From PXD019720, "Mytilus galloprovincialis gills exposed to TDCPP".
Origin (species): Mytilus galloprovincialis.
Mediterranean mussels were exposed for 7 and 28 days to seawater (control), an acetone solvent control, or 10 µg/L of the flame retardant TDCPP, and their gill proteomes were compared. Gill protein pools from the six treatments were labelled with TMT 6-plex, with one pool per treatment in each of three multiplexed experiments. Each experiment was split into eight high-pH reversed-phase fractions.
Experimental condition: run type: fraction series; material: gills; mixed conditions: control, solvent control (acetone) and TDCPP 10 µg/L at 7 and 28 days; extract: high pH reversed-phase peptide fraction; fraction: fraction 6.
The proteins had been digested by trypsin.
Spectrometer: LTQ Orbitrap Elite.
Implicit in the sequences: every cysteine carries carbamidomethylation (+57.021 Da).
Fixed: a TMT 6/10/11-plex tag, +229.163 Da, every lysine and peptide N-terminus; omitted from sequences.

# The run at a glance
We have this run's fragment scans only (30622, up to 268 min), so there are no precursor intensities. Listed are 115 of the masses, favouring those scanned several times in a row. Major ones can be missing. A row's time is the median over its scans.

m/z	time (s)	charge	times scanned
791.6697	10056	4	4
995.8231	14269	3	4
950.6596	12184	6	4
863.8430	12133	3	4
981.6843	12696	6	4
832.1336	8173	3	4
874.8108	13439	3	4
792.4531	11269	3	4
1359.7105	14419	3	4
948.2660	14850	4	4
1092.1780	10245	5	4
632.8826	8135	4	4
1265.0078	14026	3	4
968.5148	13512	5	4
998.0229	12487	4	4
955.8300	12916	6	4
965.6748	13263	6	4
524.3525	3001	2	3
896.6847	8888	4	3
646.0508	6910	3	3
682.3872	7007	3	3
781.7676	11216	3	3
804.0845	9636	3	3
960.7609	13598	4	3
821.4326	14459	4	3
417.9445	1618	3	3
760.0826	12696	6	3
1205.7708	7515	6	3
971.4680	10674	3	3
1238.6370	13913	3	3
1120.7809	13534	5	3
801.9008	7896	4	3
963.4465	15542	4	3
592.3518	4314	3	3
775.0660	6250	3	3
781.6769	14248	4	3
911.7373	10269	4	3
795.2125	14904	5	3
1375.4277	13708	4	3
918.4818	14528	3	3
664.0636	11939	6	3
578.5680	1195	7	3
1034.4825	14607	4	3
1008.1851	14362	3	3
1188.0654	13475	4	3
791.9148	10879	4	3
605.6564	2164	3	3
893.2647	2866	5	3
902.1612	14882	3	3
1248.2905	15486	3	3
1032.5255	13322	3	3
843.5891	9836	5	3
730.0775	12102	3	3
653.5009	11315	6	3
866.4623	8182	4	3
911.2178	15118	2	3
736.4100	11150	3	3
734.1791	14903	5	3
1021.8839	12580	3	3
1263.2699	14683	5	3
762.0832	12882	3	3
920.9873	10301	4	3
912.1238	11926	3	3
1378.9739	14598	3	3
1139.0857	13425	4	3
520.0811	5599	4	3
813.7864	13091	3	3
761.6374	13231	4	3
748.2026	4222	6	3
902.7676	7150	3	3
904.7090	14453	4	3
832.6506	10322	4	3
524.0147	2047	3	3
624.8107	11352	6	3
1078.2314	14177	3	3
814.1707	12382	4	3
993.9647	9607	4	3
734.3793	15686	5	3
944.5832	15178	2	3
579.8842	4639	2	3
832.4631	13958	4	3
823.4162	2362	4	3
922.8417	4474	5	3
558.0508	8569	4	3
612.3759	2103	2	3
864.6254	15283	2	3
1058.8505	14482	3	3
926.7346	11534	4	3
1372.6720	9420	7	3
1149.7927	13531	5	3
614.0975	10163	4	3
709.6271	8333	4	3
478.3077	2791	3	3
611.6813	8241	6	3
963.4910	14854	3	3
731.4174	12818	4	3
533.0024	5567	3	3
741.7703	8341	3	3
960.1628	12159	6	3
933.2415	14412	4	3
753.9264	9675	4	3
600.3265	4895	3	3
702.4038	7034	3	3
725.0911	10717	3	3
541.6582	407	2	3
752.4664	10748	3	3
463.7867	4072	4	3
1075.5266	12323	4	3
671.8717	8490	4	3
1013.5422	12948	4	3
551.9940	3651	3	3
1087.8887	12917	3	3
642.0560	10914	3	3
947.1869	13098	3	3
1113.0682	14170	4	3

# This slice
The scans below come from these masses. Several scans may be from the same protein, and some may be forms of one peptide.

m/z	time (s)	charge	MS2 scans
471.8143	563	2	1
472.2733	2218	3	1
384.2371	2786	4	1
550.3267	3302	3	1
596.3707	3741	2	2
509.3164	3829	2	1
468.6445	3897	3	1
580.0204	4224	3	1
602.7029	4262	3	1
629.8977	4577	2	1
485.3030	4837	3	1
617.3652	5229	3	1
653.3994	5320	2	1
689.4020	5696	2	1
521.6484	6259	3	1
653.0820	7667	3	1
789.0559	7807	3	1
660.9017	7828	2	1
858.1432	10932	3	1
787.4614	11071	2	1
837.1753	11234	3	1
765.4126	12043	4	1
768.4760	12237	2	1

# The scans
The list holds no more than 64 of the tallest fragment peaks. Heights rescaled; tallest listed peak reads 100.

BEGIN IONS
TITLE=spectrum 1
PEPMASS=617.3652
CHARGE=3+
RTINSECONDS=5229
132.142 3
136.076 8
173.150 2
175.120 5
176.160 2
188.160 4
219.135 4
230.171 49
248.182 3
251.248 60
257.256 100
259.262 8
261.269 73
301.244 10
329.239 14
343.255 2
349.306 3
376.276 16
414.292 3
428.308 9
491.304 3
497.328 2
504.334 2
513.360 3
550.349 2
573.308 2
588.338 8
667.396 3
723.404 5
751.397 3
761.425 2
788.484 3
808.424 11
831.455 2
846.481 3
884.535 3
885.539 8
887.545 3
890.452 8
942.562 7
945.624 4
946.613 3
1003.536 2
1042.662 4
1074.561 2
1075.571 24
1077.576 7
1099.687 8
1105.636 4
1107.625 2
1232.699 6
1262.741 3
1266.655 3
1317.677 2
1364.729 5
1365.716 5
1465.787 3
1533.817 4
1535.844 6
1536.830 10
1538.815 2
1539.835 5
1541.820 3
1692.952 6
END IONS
Call: VVCYGPPKDK
Estimated probability: 0.99
Runners-up: n/a
From: Transglutaminase 1 (MGAL_10B082882, A0A8B6EMR0)
What each peak is:
- 136.08: imm Y
- 230.17: intact tag
- 301.24: a1
- 329.24: b1
- 376.28: y1
- 428.31: b2
- 491.30: y2
- 550.35: y6(2+)
- 588.34: b3
- 723.40: a4
- 751.40: b4
- 761.43: y9(2+)
- 808.42: b5
- 945.62: y4
- 1042.66: y5
- 1099.69: y6

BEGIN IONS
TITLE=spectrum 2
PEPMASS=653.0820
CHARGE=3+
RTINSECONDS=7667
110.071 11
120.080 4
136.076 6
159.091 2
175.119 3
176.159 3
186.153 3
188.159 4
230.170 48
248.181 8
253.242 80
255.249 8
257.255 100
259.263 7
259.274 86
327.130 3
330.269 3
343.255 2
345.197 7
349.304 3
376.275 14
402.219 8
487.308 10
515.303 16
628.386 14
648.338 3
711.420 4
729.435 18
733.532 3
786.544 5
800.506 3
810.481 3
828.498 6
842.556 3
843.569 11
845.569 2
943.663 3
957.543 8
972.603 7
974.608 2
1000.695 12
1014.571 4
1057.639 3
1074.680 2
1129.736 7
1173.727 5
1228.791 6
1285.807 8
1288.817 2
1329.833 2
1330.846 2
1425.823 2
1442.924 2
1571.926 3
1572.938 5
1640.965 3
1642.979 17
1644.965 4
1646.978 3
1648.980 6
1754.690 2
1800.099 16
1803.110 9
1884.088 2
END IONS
Call: DGILTVEGPLKK
Estimated probability: 0.99
Runners-up: n/a
From: SHSP domain-containing protein (MGAL_10B075222, A0A8B6DTY9)
What each peak is:
- 230.17: intact tag
- 345.20: b1
- 376.28: y1
- 402.22: b2
- 487.31: a3
- 515.30: b3
- 628.39: b4
- 711.42: b5-18
- 729.44: b5
- 733.53: y2
- 800.51: a6
- 810.48: b6-18
- 828.50: b6
- 943.66: y4
- 957.54: b7
- 1000.70: y5
- 1014.57: b8
- 1129.74: y6
- 1228.79: y7
- 1329.83: y8
- 1330.85: y8+i
- 1442.92: y9

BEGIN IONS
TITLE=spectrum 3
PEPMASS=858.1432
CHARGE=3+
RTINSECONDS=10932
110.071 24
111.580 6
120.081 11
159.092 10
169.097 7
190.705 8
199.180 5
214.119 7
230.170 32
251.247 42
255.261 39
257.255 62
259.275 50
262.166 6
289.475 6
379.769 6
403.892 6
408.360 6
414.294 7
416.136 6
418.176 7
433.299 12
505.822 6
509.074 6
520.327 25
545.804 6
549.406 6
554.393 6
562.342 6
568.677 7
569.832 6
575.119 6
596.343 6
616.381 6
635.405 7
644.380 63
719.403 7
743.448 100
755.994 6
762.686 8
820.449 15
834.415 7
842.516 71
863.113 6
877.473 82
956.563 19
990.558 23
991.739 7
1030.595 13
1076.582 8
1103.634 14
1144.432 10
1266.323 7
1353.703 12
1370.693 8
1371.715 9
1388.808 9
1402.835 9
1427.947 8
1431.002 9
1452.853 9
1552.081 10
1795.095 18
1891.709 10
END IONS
Call: AITEVVNANDGGVLIGNWSGK
Estimated probability: 0.99
Runners-up: n/a
From: a variant or close relative of Transglutaminase 1 (MGAL_10B082882, A0A8B6EMR0)
What each peak is:
- 159.09: imm W
- 214.12: VN internal
- 230.17: intact tag
- 414.29: b2
- 433.30: y2
- 520.33: y3
- 616.38: a4
- 644.38: b4
- 743.45: b5
- 820.45: y5
- 842.52: b6
- 877.47: y6
- 956.56: b7
- 990.56: y7
- 1103.63: y8
- 1353.70: b12-17
- 1370.69: b12

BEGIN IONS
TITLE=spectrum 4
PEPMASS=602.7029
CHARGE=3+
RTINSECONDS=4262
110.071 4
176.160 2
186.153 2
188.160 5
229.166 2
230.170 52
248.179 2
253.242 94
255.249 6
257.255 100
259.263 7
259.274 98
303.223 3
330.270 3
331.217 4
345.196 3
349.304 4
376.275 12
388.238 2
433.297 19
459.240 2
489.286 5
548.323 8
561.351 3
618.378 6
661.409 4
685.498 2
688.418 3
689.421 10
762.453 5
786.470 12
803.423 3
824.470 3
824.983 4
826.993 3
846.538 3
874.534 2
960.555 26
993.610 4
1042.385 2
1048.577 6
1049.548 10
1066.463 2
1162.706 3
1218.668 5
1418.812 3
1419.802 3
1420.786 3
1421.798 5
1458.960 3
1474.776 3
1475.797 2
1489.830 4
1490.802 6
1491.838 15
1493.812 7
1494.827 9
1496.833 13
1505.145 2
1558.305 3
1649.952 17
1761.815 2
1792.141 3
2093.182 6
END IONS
Call: TGTKPTTIDGK
Estimated probability: 0.90
Runners-up: n/a
From: Uncharacterized protein (MGAL_10B004440, A0A8B6GZH6)
What each peak is:
- 230.17: intact tag
- 303.22: a1
- 331.22: b1
- 376.28: y1
- 388.24: b2
- 433.30: y2
- 489.29: b3
- 548.32: y3
- 661.41: y4
- 762.45: y5
- 846.54: b4
- 960.56: y7

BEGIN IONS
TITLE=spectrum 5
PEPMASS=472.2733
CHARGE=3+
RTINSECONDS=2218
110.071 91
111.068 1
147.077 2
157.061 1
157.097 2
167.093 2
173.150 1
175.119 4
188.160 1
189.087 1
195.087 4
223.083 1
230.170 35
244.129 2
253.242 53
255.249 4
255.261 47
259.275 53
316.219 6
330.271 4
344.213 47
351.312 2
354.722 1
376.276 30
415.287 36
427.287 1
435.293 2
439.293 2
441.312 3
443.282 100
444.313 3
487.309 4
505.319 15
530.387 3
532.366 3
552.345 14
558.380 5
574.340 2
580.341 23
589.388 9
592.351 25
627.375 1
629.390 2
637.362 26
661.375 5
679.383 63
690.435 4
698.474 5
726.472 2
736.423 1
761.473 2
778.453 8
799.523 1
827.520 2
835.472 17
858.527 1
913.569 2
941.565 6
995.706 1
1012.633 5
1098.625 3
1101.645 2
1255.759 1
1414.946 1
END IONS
Call: NVHGVSSEK
Estimated probability: 0.99
Runners-up: n/a
From: Sperm-associated antigen 8 (MGAL_10B089814, A0A8B6HUQ2)
What each peak is:
- 110.07: imm H
- 157.10: GV internal
- 167.09: HG-28 internal
- 195.09: HG internal
- 230.17: intact tag
- 244.13: GVS internal
- 316.22: a1
- 344.21: b1
- 376.28: y1
- 415.29: a2
- 443.28: b2
- 487.31: y2-18
- 505.32: y2
- 552.35: a3
- 574.34: y3-18
- 580.34: b3
- 592.35: y3
- 637.36: b4
- 661.38: y4-18
- 679.38: y4
- 778.45: y5
- 835.47: y6

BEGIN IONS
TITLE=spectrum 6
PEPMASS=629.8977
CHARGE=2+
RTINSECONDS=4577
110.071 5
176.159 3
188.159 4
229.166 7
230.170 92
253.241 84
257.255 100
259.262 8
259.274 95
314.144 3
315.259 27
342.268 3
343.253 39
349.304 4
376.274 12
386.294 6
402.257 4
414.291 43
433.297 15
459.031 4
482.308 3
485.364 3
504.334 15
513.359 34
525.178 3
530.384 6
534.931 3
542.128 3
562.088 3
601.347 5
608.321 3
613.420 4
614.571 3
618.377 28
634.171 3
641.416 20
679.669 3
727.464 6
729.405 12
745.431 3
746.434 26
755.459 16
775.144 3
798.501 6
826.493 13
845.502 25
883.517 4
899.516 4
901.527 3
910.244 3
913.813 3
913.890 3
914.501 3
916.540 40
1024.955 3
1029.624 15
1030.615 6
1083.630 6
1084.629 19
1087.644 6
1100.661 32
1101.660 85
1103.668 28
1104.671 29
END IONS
Call: LAVQNAGK
Estimated probability: 0.99
Runners-up: n/a
From: Transglutaminase 1 (MGAL_10B082882, A0A8B6EMR0)
What each peak is:
- 230.17: intact tag
- 314.14: QNA internal
- 315.26: a1
- 343.25: b1
- 376.27: y1
- 386.29: a2
- 414.29: b2
- 433.30: y2
- 485.36: a3
- 504.33: y3
- 513.36: b3
- 601.35: y4-17
- 613.42: a4
- 618.38: y4
- 641.42: b4
- 727.46: a5
- 729.41: y5-17
- 746.43: y5
- 755.46: b5
- 798.50: a6
- 826.49: b6
- 845.50: y6
- 883.52: b7
- 899.52: y7-17
- 916.54: y7

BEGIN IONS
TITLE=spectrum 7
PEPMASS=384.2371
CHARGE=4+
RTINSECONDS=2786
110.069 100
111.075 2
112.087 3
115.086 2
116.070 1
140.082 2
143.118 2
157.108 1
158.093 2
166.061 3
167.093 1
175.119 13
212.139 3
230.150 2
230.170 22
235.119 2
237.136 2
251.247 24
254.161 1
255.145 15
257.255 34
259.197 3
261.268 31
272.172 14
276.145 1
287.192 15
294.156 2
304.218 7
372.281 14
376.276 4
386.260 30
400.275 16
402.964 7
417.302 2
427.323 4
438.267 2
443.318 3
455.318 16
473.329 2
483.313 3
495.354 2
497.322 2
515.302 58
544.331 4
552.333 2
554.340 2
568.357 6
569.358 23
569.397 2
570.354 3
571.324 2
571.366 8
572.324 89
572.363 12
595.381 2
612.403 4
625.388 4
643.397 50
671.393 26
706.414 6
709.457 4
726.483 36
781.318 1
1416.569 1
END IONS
Call: GIN[Deamidated]GVHPKPR
Estimated probability: 0.99
Runners-up: n/a
From: Large ribosomal subunit protein uL30 (MGAL_10B033177, A0A8B6E6I0)
What each peak is:
- 110.07: imm H
- 112.09: imm R-17
- 157.11: y1-18
- 158.09: y1-17
- 175.12: y1
- 230.17: intact tag
- 235.12: HP internal
- 237.14: VH internal
- 254.16: y2-18
- 255.15: y2-17
- 259.20: a1
- 272.17: y2
- 287.19: b1
- 294.16: GVH internal
- 372.28: a2
- 400.28: b2
- 427.32: PK-28 internal
- 455.32: PK internal
- 515.30: b3
- 544.33: a4
- 572.32: b4
- 612.40: y3-17
- 643.40: a5
- 671.39: b5
- 709.46: y4-17
- 726.48: y4

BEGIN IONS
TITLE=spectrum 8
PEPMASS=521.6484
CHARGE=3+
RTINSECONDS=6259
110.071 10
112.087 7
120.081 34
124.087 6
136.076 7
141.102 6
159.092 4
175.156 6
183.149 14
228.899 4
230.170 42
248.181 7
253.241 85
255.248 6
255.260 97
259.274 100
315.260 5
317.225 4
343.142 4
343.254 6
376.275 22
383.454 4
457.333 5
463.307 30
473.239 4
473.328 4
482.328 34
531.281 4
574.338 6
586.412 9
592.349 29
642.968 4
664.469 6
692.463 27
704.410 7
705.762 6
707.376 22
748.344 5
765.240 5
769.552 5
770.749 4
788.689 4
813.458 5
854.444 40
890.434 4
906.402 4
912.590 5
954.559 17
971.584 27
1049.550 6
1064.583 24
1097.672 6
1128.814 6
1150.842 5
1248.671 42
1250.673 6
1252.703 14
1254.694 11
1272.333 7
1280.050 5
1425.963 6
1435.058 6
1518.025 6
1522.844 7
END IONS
Call: IRPLFDESK
Estimated probability: 0.99
Runners-up: n/a
From: Heat shock 70 kDa protein (MGAL_10B041699, A0A8B6CZ82)
What each peak is:
- 112.09: imm R-17
- 120.08: imm F
- 230.17: intact tag
- 315.26: a1
- 343.25: b1
- 376.28: y1
- 463.31: y2
- 473.24: PLFD internal
- 482.33: b2-17
- 574.34: y3-18
- 592.35: y3
- 692.46: b4-17
- 707.38: y4
- 854.44: y5
- 954.56: b6-17
- 971.58: b6
- 1064.58: y7

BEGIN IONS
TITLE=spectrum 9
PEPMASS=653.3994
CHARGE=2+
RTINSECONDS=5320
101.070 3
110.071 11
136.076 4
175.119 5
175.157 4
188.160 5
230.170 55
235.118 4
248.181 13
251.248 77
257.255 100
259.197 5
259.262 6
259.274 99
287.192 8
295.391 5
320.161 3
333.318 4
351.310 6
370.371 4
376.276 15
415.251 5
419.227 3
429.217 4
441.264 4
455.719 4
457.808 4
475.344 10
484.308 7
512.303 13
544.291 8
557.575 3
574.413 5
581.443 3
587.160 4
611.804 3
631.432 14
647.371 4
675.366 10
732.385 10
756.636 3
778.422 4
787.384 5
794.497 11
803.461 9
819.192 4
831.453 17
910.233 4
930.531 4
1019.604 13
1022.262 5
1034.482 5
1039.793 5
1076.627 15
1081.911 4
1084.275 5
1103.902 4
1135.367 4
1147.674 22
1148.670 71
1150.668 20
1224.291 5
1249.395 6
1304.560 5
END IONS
Call: GPGAYGVVK
Estimated probability: 0.99
Runners-up: n/a
From: Dynein axonemal assembly factor 5 TPR repeats domain-containing protein (MGAL_10B021926, A0A8B6HS34)
What each peak is:
- 136.08: imm Y
- 230.17: intact tag
- 259.20: a1
- 287.19: b1
- 376.28: y1
- 441.26: b3
- 475.34: y2
- 484.31: a4
- 512.30: b4
- 574.41: y3
- 631.43: y4
- 647.37: a5
- 675.37: b5
- 732.39: b6
- 794.50: y5
- 803.46: a7
- 831.45: b7
- 930.53: b8
- 1019.60: y8

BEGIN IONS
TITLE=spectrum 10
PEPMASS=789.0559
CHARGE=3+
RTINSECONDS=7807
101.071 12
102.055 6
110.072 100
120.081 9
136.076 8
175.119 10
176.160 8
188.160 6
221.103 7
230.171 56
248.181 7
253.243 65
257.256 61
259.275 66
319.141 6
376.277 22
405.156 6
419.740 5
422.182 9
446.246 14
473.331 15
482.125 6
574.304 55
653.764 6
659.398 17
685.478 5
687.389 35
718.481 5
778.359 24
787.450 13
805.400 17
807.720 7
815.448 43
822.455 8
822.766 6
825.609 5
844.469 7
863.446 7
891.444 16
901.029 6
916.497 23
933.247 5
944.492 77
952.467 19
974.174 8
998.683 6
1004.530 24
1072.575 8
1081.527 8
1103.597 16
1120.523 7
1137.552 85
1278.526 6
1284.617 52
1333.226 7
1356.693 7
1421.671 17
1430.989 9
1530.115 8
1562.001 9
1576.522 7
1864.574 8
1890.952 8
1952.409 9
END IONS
Call: SEQLQEHFGQFGNIVSCR
Estimated probability: 0.99
Runners-up: n/a
From: ELAV like protein 2/3/4 (MGAL_10B026600, A0A8B6C6U9)
What each peak is:
- 101.07: imm Q
- 102.06: imm E
- 110.07: imm H
- 120.08: imm F
- 175.12: y1
- 230.17: intact tag
- 319.14: FGN internal
- 405.16: y3-17
- 422.18: y3
- 446.25: b2
- 574.30: b3
- 659.40: a4
- 687.39: b4
- 787.45: a5
- 805.40: y7
- 815.45: b5
- 916.50: a6
- 944.49: b6
- 952.47: y8
- 1120.52: y10-17
- 1137.55: y10
- 1284.62: y11
- 1421.67: y12
Probable co-eluting peptide: SSEMNILVPK (2+), giving y1 376.28, y2 473.33, y4 685.48, b5 778.36, b6 891.44, b7 1004.53, b8 1103.60

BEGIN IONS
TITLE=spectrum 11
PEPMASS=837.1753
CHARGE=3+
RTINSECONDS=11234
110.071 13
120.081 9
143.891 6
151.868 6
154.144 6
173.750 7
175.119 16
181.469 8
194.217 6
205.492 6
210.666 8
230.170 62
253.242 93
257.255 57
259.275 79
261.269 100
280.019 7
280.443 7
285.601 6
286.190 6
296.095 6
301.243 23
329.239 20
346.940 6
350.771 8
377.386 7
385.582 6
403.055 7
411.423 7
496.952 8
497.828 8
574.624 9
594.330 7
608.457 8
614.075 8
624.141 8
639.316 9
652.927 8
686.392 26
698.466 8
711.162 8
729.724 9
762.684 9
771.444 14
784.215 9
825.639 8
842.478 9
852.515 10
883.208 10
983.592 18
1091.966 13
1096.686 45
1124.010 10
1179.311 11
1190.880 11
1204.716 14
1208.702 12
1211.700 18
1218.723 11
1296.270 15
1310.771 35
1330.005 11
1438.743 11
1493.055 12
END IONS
Call: VIEDVGKVDLLVNNAAIIR
Estimated probability: 0.99
Runners-up: n/a
From: L-xylulose reductase (MGAL_10B008773, A0A8B6BZB0)
What each peak is:
- 175.12: y1
- 230.17: intact tag
- 301.24: a1
- 329.24: b1
- 686.39: b4
- 771.44: y7
- 842.48: b6
- 983.59: y9
- 1096.69: y10
- 1211.70: y11
- 1310.77: y12

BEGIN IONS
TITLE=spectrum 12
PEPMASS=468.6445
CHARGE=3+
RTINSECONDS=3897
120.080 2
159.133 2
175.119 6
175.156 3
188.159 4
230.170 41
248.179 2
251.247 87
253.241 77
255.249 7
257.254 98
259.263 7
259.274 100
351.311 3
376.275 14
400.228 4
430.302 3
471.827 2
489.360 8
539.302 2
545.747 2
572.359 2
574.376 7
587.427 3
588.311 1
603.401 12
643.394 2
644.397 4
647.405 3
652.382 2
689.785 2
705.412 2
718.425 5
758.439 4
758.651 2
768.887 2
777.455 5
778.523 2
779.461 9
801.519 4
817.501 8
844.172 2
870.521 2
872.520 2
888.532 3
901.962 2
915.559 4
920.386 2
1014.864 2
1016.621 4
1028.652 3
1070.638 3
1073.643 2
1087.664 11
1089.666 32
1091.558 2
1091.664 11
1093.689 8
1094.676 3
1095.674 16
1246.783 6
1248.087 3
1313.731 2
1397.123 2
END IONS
Call: KVDIGGK
Estimated probability: 0.90
Runners-up: n/a
From: Uncharacterized protein (MGAL_10B064445, A0A8B6DN22)
What each peak is:
- 230.17: intact tag
- 376.28: y1
- 587.43: b1
- 603.40: y4
- 718.43: y5
- 801.52: b3
- 817.50: y6
- 1028.65: b6

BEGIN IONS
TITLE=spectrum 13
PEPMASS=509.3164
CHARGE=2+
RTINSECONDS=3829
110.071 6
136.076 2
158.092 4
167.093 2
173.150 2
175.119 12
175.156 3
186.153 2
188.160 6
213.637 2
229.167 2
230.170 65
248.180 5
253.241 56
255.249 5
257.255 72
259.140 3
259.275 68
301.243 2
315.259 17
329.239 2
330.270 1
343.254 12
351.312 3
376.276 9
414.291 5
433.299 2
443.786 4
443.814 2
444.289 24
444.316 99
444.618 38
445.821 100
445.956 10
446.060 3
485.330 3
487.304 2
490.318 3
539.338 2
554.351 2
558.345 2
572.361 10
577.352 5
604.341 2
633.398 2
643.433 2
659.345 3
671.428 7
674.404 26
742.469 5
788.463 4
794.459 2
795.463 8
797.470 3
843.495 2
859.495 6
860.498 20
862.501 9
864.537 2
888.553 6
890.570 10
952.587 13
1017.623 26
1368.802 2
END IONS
Call: LAASVATR
Estimated probability: 0.90
Runners-up: n/a
From: Dynein axonemal assembly factor 5 TPR repeats domain-containing protein (MGAL_10B021926, A0A8B6HS34)
What each peak is:
- 158.09: y1-17
- 175.12: y1
- 230.17: intact tag
- 259.14: y2-17
- 315.26: a1
- 343.25: b1
- 414.29: b2
- 485.33: b3
- 554.35: b4-18
- 572.36: b4
- 604.34: y6
- 643.43: a5
- 671.43: b5
- 742.47: b6
- 1017.62: parent

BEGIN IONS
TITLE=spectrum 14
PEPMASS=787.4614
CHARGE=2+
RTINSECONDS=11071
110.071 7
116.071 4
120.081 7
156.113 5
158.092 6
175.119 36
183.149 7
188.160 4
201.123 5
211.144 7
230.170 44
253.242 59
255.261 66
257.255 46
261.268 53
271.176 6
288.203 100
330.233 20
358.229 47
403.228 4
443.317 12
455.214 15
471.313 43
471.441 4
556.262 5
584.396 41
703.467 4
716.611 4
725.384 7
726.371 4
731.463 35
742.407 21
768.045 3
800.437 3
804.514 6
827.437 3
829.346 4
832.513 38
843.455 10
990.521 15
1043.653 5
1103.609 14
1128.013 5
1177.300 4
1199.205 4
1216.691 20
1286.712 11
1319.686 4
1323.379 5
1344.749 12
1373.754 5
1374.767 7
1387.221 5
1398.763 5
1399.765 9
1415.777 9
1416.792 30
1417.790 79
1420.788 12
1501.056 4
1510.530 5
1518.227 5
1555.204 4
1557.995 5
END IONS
Call: QLLFTPLEDLR
Estimated probability: 0.99
Runners-up: n/a
From: 6-phosphofructokinase (MGAL_10B043406, A0A8B6H991)
What each peak is:
- 120.08: imm F
- 158.09: y1-17
- 175.12: y1
- 183.15: PL-28 internal
- 211.14: PL internal
- 230.17: intact tag
- 271.18: y2-17
- 288.20: y2
- 330.23: a1
- 358.23: b1
- 403.23: y3
- 443.32: a2
- 455.21: PLED internal
- 471.31: b2
- 584.40: b3
- 703.47: a4
- 725.38: y6-17
- 731.46: b4
- 742.41: y6
- 804.51: a5
- 832.51: b5
- 843.46: y7
- 990.52: y8
- 1103.61: y9
- 1216.69: y10
- 1286.71: b9

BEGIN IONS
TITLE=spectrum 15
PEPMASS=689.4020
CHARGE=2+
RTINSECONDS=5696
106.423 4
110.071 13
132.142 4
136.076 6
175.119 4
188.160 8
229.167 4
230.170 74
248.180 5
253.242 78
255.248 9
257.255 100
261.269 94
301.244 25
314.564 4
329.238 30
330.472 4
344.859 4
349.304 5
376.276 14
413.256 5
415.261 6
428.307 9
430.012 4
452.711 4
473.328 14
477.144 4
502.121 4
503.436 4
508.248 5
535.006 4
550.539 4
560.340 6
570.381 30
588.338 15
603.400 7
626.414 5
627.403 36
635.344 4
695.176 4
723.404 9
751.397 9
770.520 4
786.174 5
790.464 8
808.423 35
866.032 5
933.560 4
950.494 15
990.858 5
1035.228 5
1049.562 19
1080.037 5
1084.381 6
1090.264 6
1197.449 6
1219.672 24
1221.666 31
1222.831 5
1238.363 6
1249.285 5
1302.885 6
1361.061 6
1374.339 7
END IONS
Compared with scan 1, this peptide measures about 472.28 Da lighter. Recurring here: scan 1's b1, b2, b3, b4, b5 and y1. Shifted by that mass: scan 1's y4 to 473.33 (y2 here), y5 to 570.38 (y3 here), y6 to 627.40 (y4 here).
Call: VVCYGPPK
Estimated probability: 0.99
Runners-up: n/a
From: Transglutaminase 1 (MGAL_10B082882, A0A8B6EMR0)
What each peak is:
- 136.08: imm Y
- 230.17: intact tag
- 301.24: a1
- 329.24: b1
- 376.28: y1
- 428.31: b2
- 473.33: y2
- 560.34: a3
- 570.38: y3
- 588.34: b3
- 627.40: y4
- 723.40: a4
- 751.40: b4
- 790.46: y5
- 808.42: b5
- 950.49: y6
- 1049.56: y7

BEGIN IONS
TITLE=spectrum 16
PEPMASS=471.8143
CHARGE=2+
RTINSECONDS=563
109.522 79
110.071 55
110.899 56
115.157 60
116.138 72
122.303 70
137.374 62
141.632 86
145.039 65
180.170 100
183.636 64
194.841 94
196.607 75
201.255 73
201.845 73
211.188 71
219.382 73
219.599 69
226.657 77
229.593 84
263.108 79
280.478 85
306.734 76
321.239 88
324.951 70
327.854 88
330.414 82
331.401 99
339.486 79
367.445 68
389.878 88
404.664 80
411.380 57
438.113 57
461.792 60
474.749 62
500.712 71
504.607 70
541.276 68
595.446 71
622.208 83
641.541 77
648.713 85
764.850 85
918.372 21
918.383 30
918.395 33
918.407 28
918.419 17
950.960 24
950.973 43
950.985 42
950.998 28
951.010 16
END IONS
Call: no confident match

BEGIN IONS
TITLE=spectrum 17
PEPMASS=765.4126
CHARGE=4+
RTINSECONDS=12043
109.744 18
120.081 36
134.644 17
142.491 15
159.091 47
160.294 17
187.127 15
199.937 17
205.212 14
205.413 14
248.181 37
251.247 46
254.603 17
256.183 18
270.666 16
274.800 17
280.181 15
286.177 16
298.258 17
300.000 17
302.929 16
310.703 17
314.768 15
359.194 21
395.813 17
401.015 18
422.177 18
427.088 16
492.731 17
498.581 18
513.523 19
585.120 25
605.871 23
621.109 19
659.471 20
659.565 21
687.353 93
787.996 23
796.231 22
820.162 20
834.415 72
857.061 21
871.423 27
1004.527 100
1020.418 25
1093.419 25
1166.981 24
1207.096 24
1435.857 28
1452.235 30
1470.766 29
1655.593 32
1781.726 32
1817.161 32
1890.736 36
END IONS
Call: none found

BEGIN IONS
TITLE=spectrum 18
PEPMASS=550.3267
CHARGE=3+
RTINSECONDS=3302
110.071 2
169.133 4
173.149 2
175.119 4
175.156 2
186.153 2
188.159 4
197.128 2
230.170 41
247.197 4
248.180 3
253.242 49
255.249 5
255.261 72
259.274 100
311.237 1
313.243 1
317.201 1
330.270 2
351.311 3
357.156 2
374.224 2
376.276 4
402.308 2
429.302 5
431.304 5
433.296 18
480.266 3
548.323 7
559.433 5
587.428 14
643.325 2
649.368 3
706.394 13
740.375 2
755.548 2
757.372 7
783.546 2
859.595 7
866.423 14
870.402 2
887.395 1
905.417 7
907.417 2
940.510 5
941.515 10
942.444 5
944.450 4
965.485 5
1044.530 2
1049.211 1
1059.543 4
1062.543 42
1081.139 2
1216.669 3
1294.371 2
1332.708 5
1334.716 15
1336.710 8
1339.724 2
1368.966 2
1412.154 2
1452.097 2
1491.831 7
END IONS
Call: KPVCGTDGK
Estimated probability: 0.99
Runners-up: n/a
From: Agrin (MGAL_10B025405, A0A8B6BVN2)
What each peak is:
- 230.17: intact tag
- 357.16: PVC internal
- 376.28: y1
- 433.30: y2
- 548.32: y3
- 559.43: a1
- 587.43: b1
- 649.37: y4
- 706.39: y5
- 755.55: a3
- 783.55: b3
- 866.42: y6
- 965.49: y7
- 1044.53: y8-18
- 1062.54: y8
- 1216.67: b7

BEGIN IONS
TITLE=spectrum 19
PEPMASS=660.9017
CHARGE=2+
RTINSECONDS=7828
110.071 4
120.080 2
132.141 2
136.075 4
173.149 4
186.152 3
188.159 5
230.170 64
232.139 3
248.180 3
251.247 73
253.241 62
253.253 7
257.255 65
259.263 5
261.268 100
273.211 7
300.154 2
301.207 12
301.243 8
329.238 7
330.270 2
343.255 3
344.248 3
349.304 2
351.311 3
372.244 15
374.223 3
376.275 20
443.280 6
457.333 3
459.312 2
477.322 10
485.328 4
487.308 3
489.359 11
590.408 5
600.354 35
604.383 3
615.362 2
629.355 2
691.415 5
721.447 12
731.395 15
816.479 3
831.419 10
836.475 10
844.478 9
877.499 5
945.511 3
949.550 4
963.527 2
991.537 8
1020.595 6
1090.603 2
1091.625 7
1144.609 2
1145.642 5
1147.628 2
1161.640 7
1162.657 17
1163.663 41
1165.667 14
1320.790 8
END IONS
Call: AAIDMLTK
Estimated probability: 0.98
Runners-up: n/a
From: L-xylulose reductase (MGAL_10B008773, A0A8B6BZB0)
What each peak is:
- 230.17: intact tag
- 273.21: a1
- 300.15: AID internal
- 301.21: b1
- 344.25: a2
- 372.24: b2
- 376.28: y1
- 457.33: a3
- 459.31: y2-18
- 477.32: y2
- 485.33: b3
- 590.41: y3
- 600.35: b4
- 721.45: y4
- 731.40: b5
- 816.48: a6
- 836.48: y5
- 844.48: b6
- 949.55: y6
- 1020.60: y7
- 1320.79: parent

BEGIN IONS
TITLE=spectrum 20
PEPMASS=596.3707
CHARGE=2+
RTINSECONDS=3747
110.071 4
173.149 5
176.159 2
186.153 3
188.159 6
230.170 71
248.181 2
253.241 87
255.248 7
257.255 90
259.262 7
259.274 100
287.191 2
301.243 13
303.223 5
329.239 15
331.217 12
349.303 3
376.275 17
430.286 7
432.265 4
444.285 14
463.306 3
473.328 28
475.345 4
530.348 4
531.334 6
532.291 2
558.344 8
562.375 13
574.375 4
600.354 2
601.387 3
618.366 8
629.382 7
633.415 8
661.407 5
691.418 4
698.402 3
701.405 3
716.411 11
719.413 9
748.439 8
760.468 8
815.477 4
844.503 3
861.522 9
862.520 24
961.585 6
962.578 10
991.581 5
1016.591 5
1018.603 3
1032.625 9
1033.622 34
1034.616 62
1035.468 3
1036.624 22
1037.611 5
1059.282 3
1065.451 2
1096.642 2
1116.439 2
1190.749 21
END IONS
Call: TLSSTPK
Estimated probability: 0.90
Runners-up: n/a
From: Armadillo repeat-containing domain-containing protein (MGAL_10B055326, A0A8B6CT71)
What each peak is:
- 230.17: intact tag
- 303.22: a1
- 331.22: b1
- 376.28: y1
- 473.33: y2
- 531.33: b3
- 574.38: y3
- 600.35: b4-18
- 618.37: b4
- 661.41: y4
- 691.42: a5
- 701.41: b5-18
- 719.41: b5
- 748.44: y5
- 844.50: y6-17
- 861.52: y6

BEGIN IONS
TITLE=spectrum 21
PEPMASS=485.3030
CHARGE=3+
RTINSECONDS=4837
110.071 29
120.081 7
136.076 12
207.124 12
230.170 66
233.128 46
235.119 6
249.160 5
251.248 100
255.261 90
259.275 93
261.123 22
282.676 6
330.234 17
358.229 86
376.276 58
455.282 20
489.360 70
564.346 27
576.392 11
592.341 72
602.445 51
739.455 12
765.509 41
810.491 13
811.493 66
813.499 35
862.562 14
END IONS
Call: QPHPYILK
Estimated probability: 0.99
Runners-up: n/a
From: Uncharacterized protein (MGAL_10B026303, A0A8B6DHB8)
What each peak is:
- 110.07: imm H
- 136.08: imm Y
- 207.12: PH-28 internal
- 230.17: intact tag
- 233.13: PY-28 internal
- 235.12: PH internal
- 261.12: PY internal
- 330.23: a1
- 358.23: b1
- 376.28: y1
- 455.28: b2
- 489.36: y2
- 564.35: a3
- 592.34: b3
- 602.45: y3
- 765.51: y4
- 862.56: y5

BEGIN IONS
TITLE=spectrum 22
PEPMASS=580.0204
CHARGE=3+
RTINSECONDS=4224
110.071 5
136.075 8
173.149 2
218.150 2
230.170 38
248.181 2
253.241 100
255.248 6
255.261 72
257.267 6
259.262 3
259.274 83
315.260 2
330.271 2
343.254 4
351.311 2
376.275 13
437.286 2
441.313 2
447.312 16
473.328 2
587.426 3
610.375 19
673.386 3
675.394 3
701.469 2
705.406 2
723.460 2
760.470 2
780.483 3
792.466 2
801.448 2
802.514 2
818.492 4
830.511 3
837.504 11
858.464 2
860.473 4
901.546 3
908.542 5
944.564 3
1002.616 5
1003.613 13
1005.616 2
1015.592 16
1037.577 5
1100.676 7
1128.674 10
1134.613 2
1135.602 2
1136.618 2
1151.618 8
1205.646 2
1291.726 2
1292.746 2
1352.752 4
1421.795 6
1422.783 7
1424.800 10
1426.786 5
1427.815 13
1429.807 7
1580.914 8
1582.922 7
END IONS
Call: KNEAGGIYAK
Estimated probability: 0.99
Runners-up: n/a
From: a variant or close relative of Chitin-binding type-4 domain-containing protein (MGAL_10B015000, A0A8B6E4C4)
What each peak is:
- 136.08: imm Y
- 230.17: intact tag
- 376.28: y1
- 447.31: y2
- 587.43: b1
- 610.38: y3
- 701.47: b2
- 723.46: y4
- 780.48: y5
- 802.51: a3
- 830.51: b3
- 837.50: y6
- 901.55: b4
- 908.54: y7
- 1015.59: b6
- 1037.58: y8
- 1100.68: a7
- 1128.67: b7
- 1151.62: y9
- 1291.73: b8

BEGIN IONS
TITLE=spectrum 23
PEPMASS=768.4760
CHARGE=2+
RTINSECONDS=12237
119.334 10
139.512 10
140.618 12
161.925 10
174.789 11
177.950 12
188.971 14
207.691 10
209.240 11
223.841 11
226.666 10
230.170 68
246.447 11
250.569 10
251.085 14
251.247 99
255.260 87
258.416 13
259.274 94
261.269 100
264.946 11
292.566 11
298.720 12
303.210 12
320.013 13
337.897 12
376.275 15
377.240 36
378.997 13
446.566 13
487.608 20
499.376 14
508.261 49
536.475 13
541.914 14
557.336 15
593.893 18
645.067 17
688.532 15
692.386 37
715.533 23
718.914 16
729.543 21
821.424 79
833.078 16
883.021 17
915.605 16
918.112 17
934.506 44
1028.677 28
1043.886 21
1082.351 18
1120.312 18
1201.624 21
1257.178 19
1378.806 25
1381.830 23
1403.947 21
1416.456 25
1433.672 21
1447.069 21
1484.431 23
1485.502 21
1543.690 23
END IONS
Call: YDLAELLLK
Estimated probability: 0.99
Runners-up: n/a
From: Tetratricopeptide repeat protein 21B (MGAL_10B001144, A0A8B6C4R0)
What each peak is:
- 230.17: intact tag
- 376.28: y1
- 508.26: b2
- 692.39: b4
- 715.53: y4
- 821.42: b5
- 915.61: y6
- 934.51: b6

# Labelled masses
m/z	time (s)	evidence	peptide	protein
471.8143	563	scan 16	unknown	-
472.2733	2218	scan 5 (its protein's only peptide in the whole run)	NVHGVSSEK	Sperm-associated antigen 8 (A0A8B6HUQ2) (rests on one peptide)
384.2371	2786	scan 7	GIN[Deamidated]GVHPKPR	Large ribosomal subunit protein uL30 (A0A8B6E6I0)
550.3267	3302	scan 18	KPVCGTDGK	Agrin (A0A8B6BVN2)
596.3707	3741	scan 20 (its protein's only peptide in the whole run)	TLSSTPK	Armadillo repeat-containing domain-containing protein (A0A8B6CT71) (rests on one peptide)
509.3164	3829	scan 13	LAASVATR	Dynein axonemal assembly factor 5 TPR repeats domain-containing protein (A0A8B6HS34)
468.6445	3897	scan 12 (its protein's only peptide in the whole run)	KVDIGGK	Uncharacterized protein (A0A8B6DN22) (rests on one peptide)
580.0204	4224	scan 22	KNEAGGIYAK	a variant or close relative of Chitin-binding type-4 domain-containing protein (A0A8B6E4C4)
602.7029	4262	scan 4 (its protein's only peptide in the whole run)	TGTKPTTIDGK	Uncharacterized protein (A0A8B6GZH6) (rests on one peptide)
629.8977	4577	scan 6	LAVQNAGK	Transglutaminase 1 (A0A8B6EMR0)
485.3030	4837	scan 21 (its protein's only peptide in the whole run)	QPHPYILK	Uncharacterized protein (A0A8B6DHB8) (rests on one peptide)
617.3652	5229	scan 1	VVCYGPPKDK	Transglutaminase 1 (A0A8B6EMR0)
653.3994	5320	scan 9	GPGAYGVVK	Dynein axonemal assembly factor 5 TPR repeats domain-containing protein (A0A8B6HS34)
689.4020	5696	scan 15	VVCYGPPK	Transglutaminase 1 (A0A8B6EMR0)
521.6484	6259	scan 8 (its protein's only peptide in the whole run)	IRPLFDESK	Heat shock 70 kDa protein (A0A8B6CZ82) (rests on one peptide)
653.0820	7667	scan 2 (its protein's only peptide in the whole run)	DGILTVEGPLKK	SHSP domain-containing protein (A0A8B6DTY9) (rests on one peptide)
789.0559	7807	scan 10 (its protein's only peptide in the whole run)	SEQLQEHFGQFGNIVSCR	ELAV like protein 2/3/4 (A0A8B6C6U9) (rests on one peptide)
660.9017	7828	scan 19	AAIDMLTK	L-xylulose reductase (A0A8B6BZB0)
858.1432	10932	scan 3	AITEVVNANDGGVLIGNWSGK	a variant or close relative of Transglutaminase 1 (A0A8B6EMR0)
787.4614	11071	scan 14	QLLFTPLEDLR	6-phosphofructokinase (A0A8B6H991)
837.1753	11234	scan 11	VIEDVGKVDLLVNNAAIIR	L-xylulose reductase (A0A8B6BZB0)
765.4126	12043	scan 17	unknown	-
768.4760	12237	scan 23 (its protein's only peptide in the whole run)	YDLAELLLK	Tetratricopeptide repeat protein 21B (A0A8B6C4R0) (rests on one peptide)

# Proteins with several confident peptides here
- Scans 1, 3, 6 and 15: 4 peptides of Transglutaminase 1 (MGAL_10B082882, A0A8B6EMR0) or of its close relatives.
- Scans 9 and 13: 2 peptides of Dynein axonemal assembly factor 5 TPR repeats domain-containing protein (MGAL_10B021926, A0A8B6HS34). These scans cover residues 279-286 and 495-503 of its 677 residues.
- Scans 11 and 19: 2 peptides of L-xylulose reductase (MGAL_10B008773, A0A8B6BZB0). These scans cover residues 48-66 and 132-139 of its 194 residues.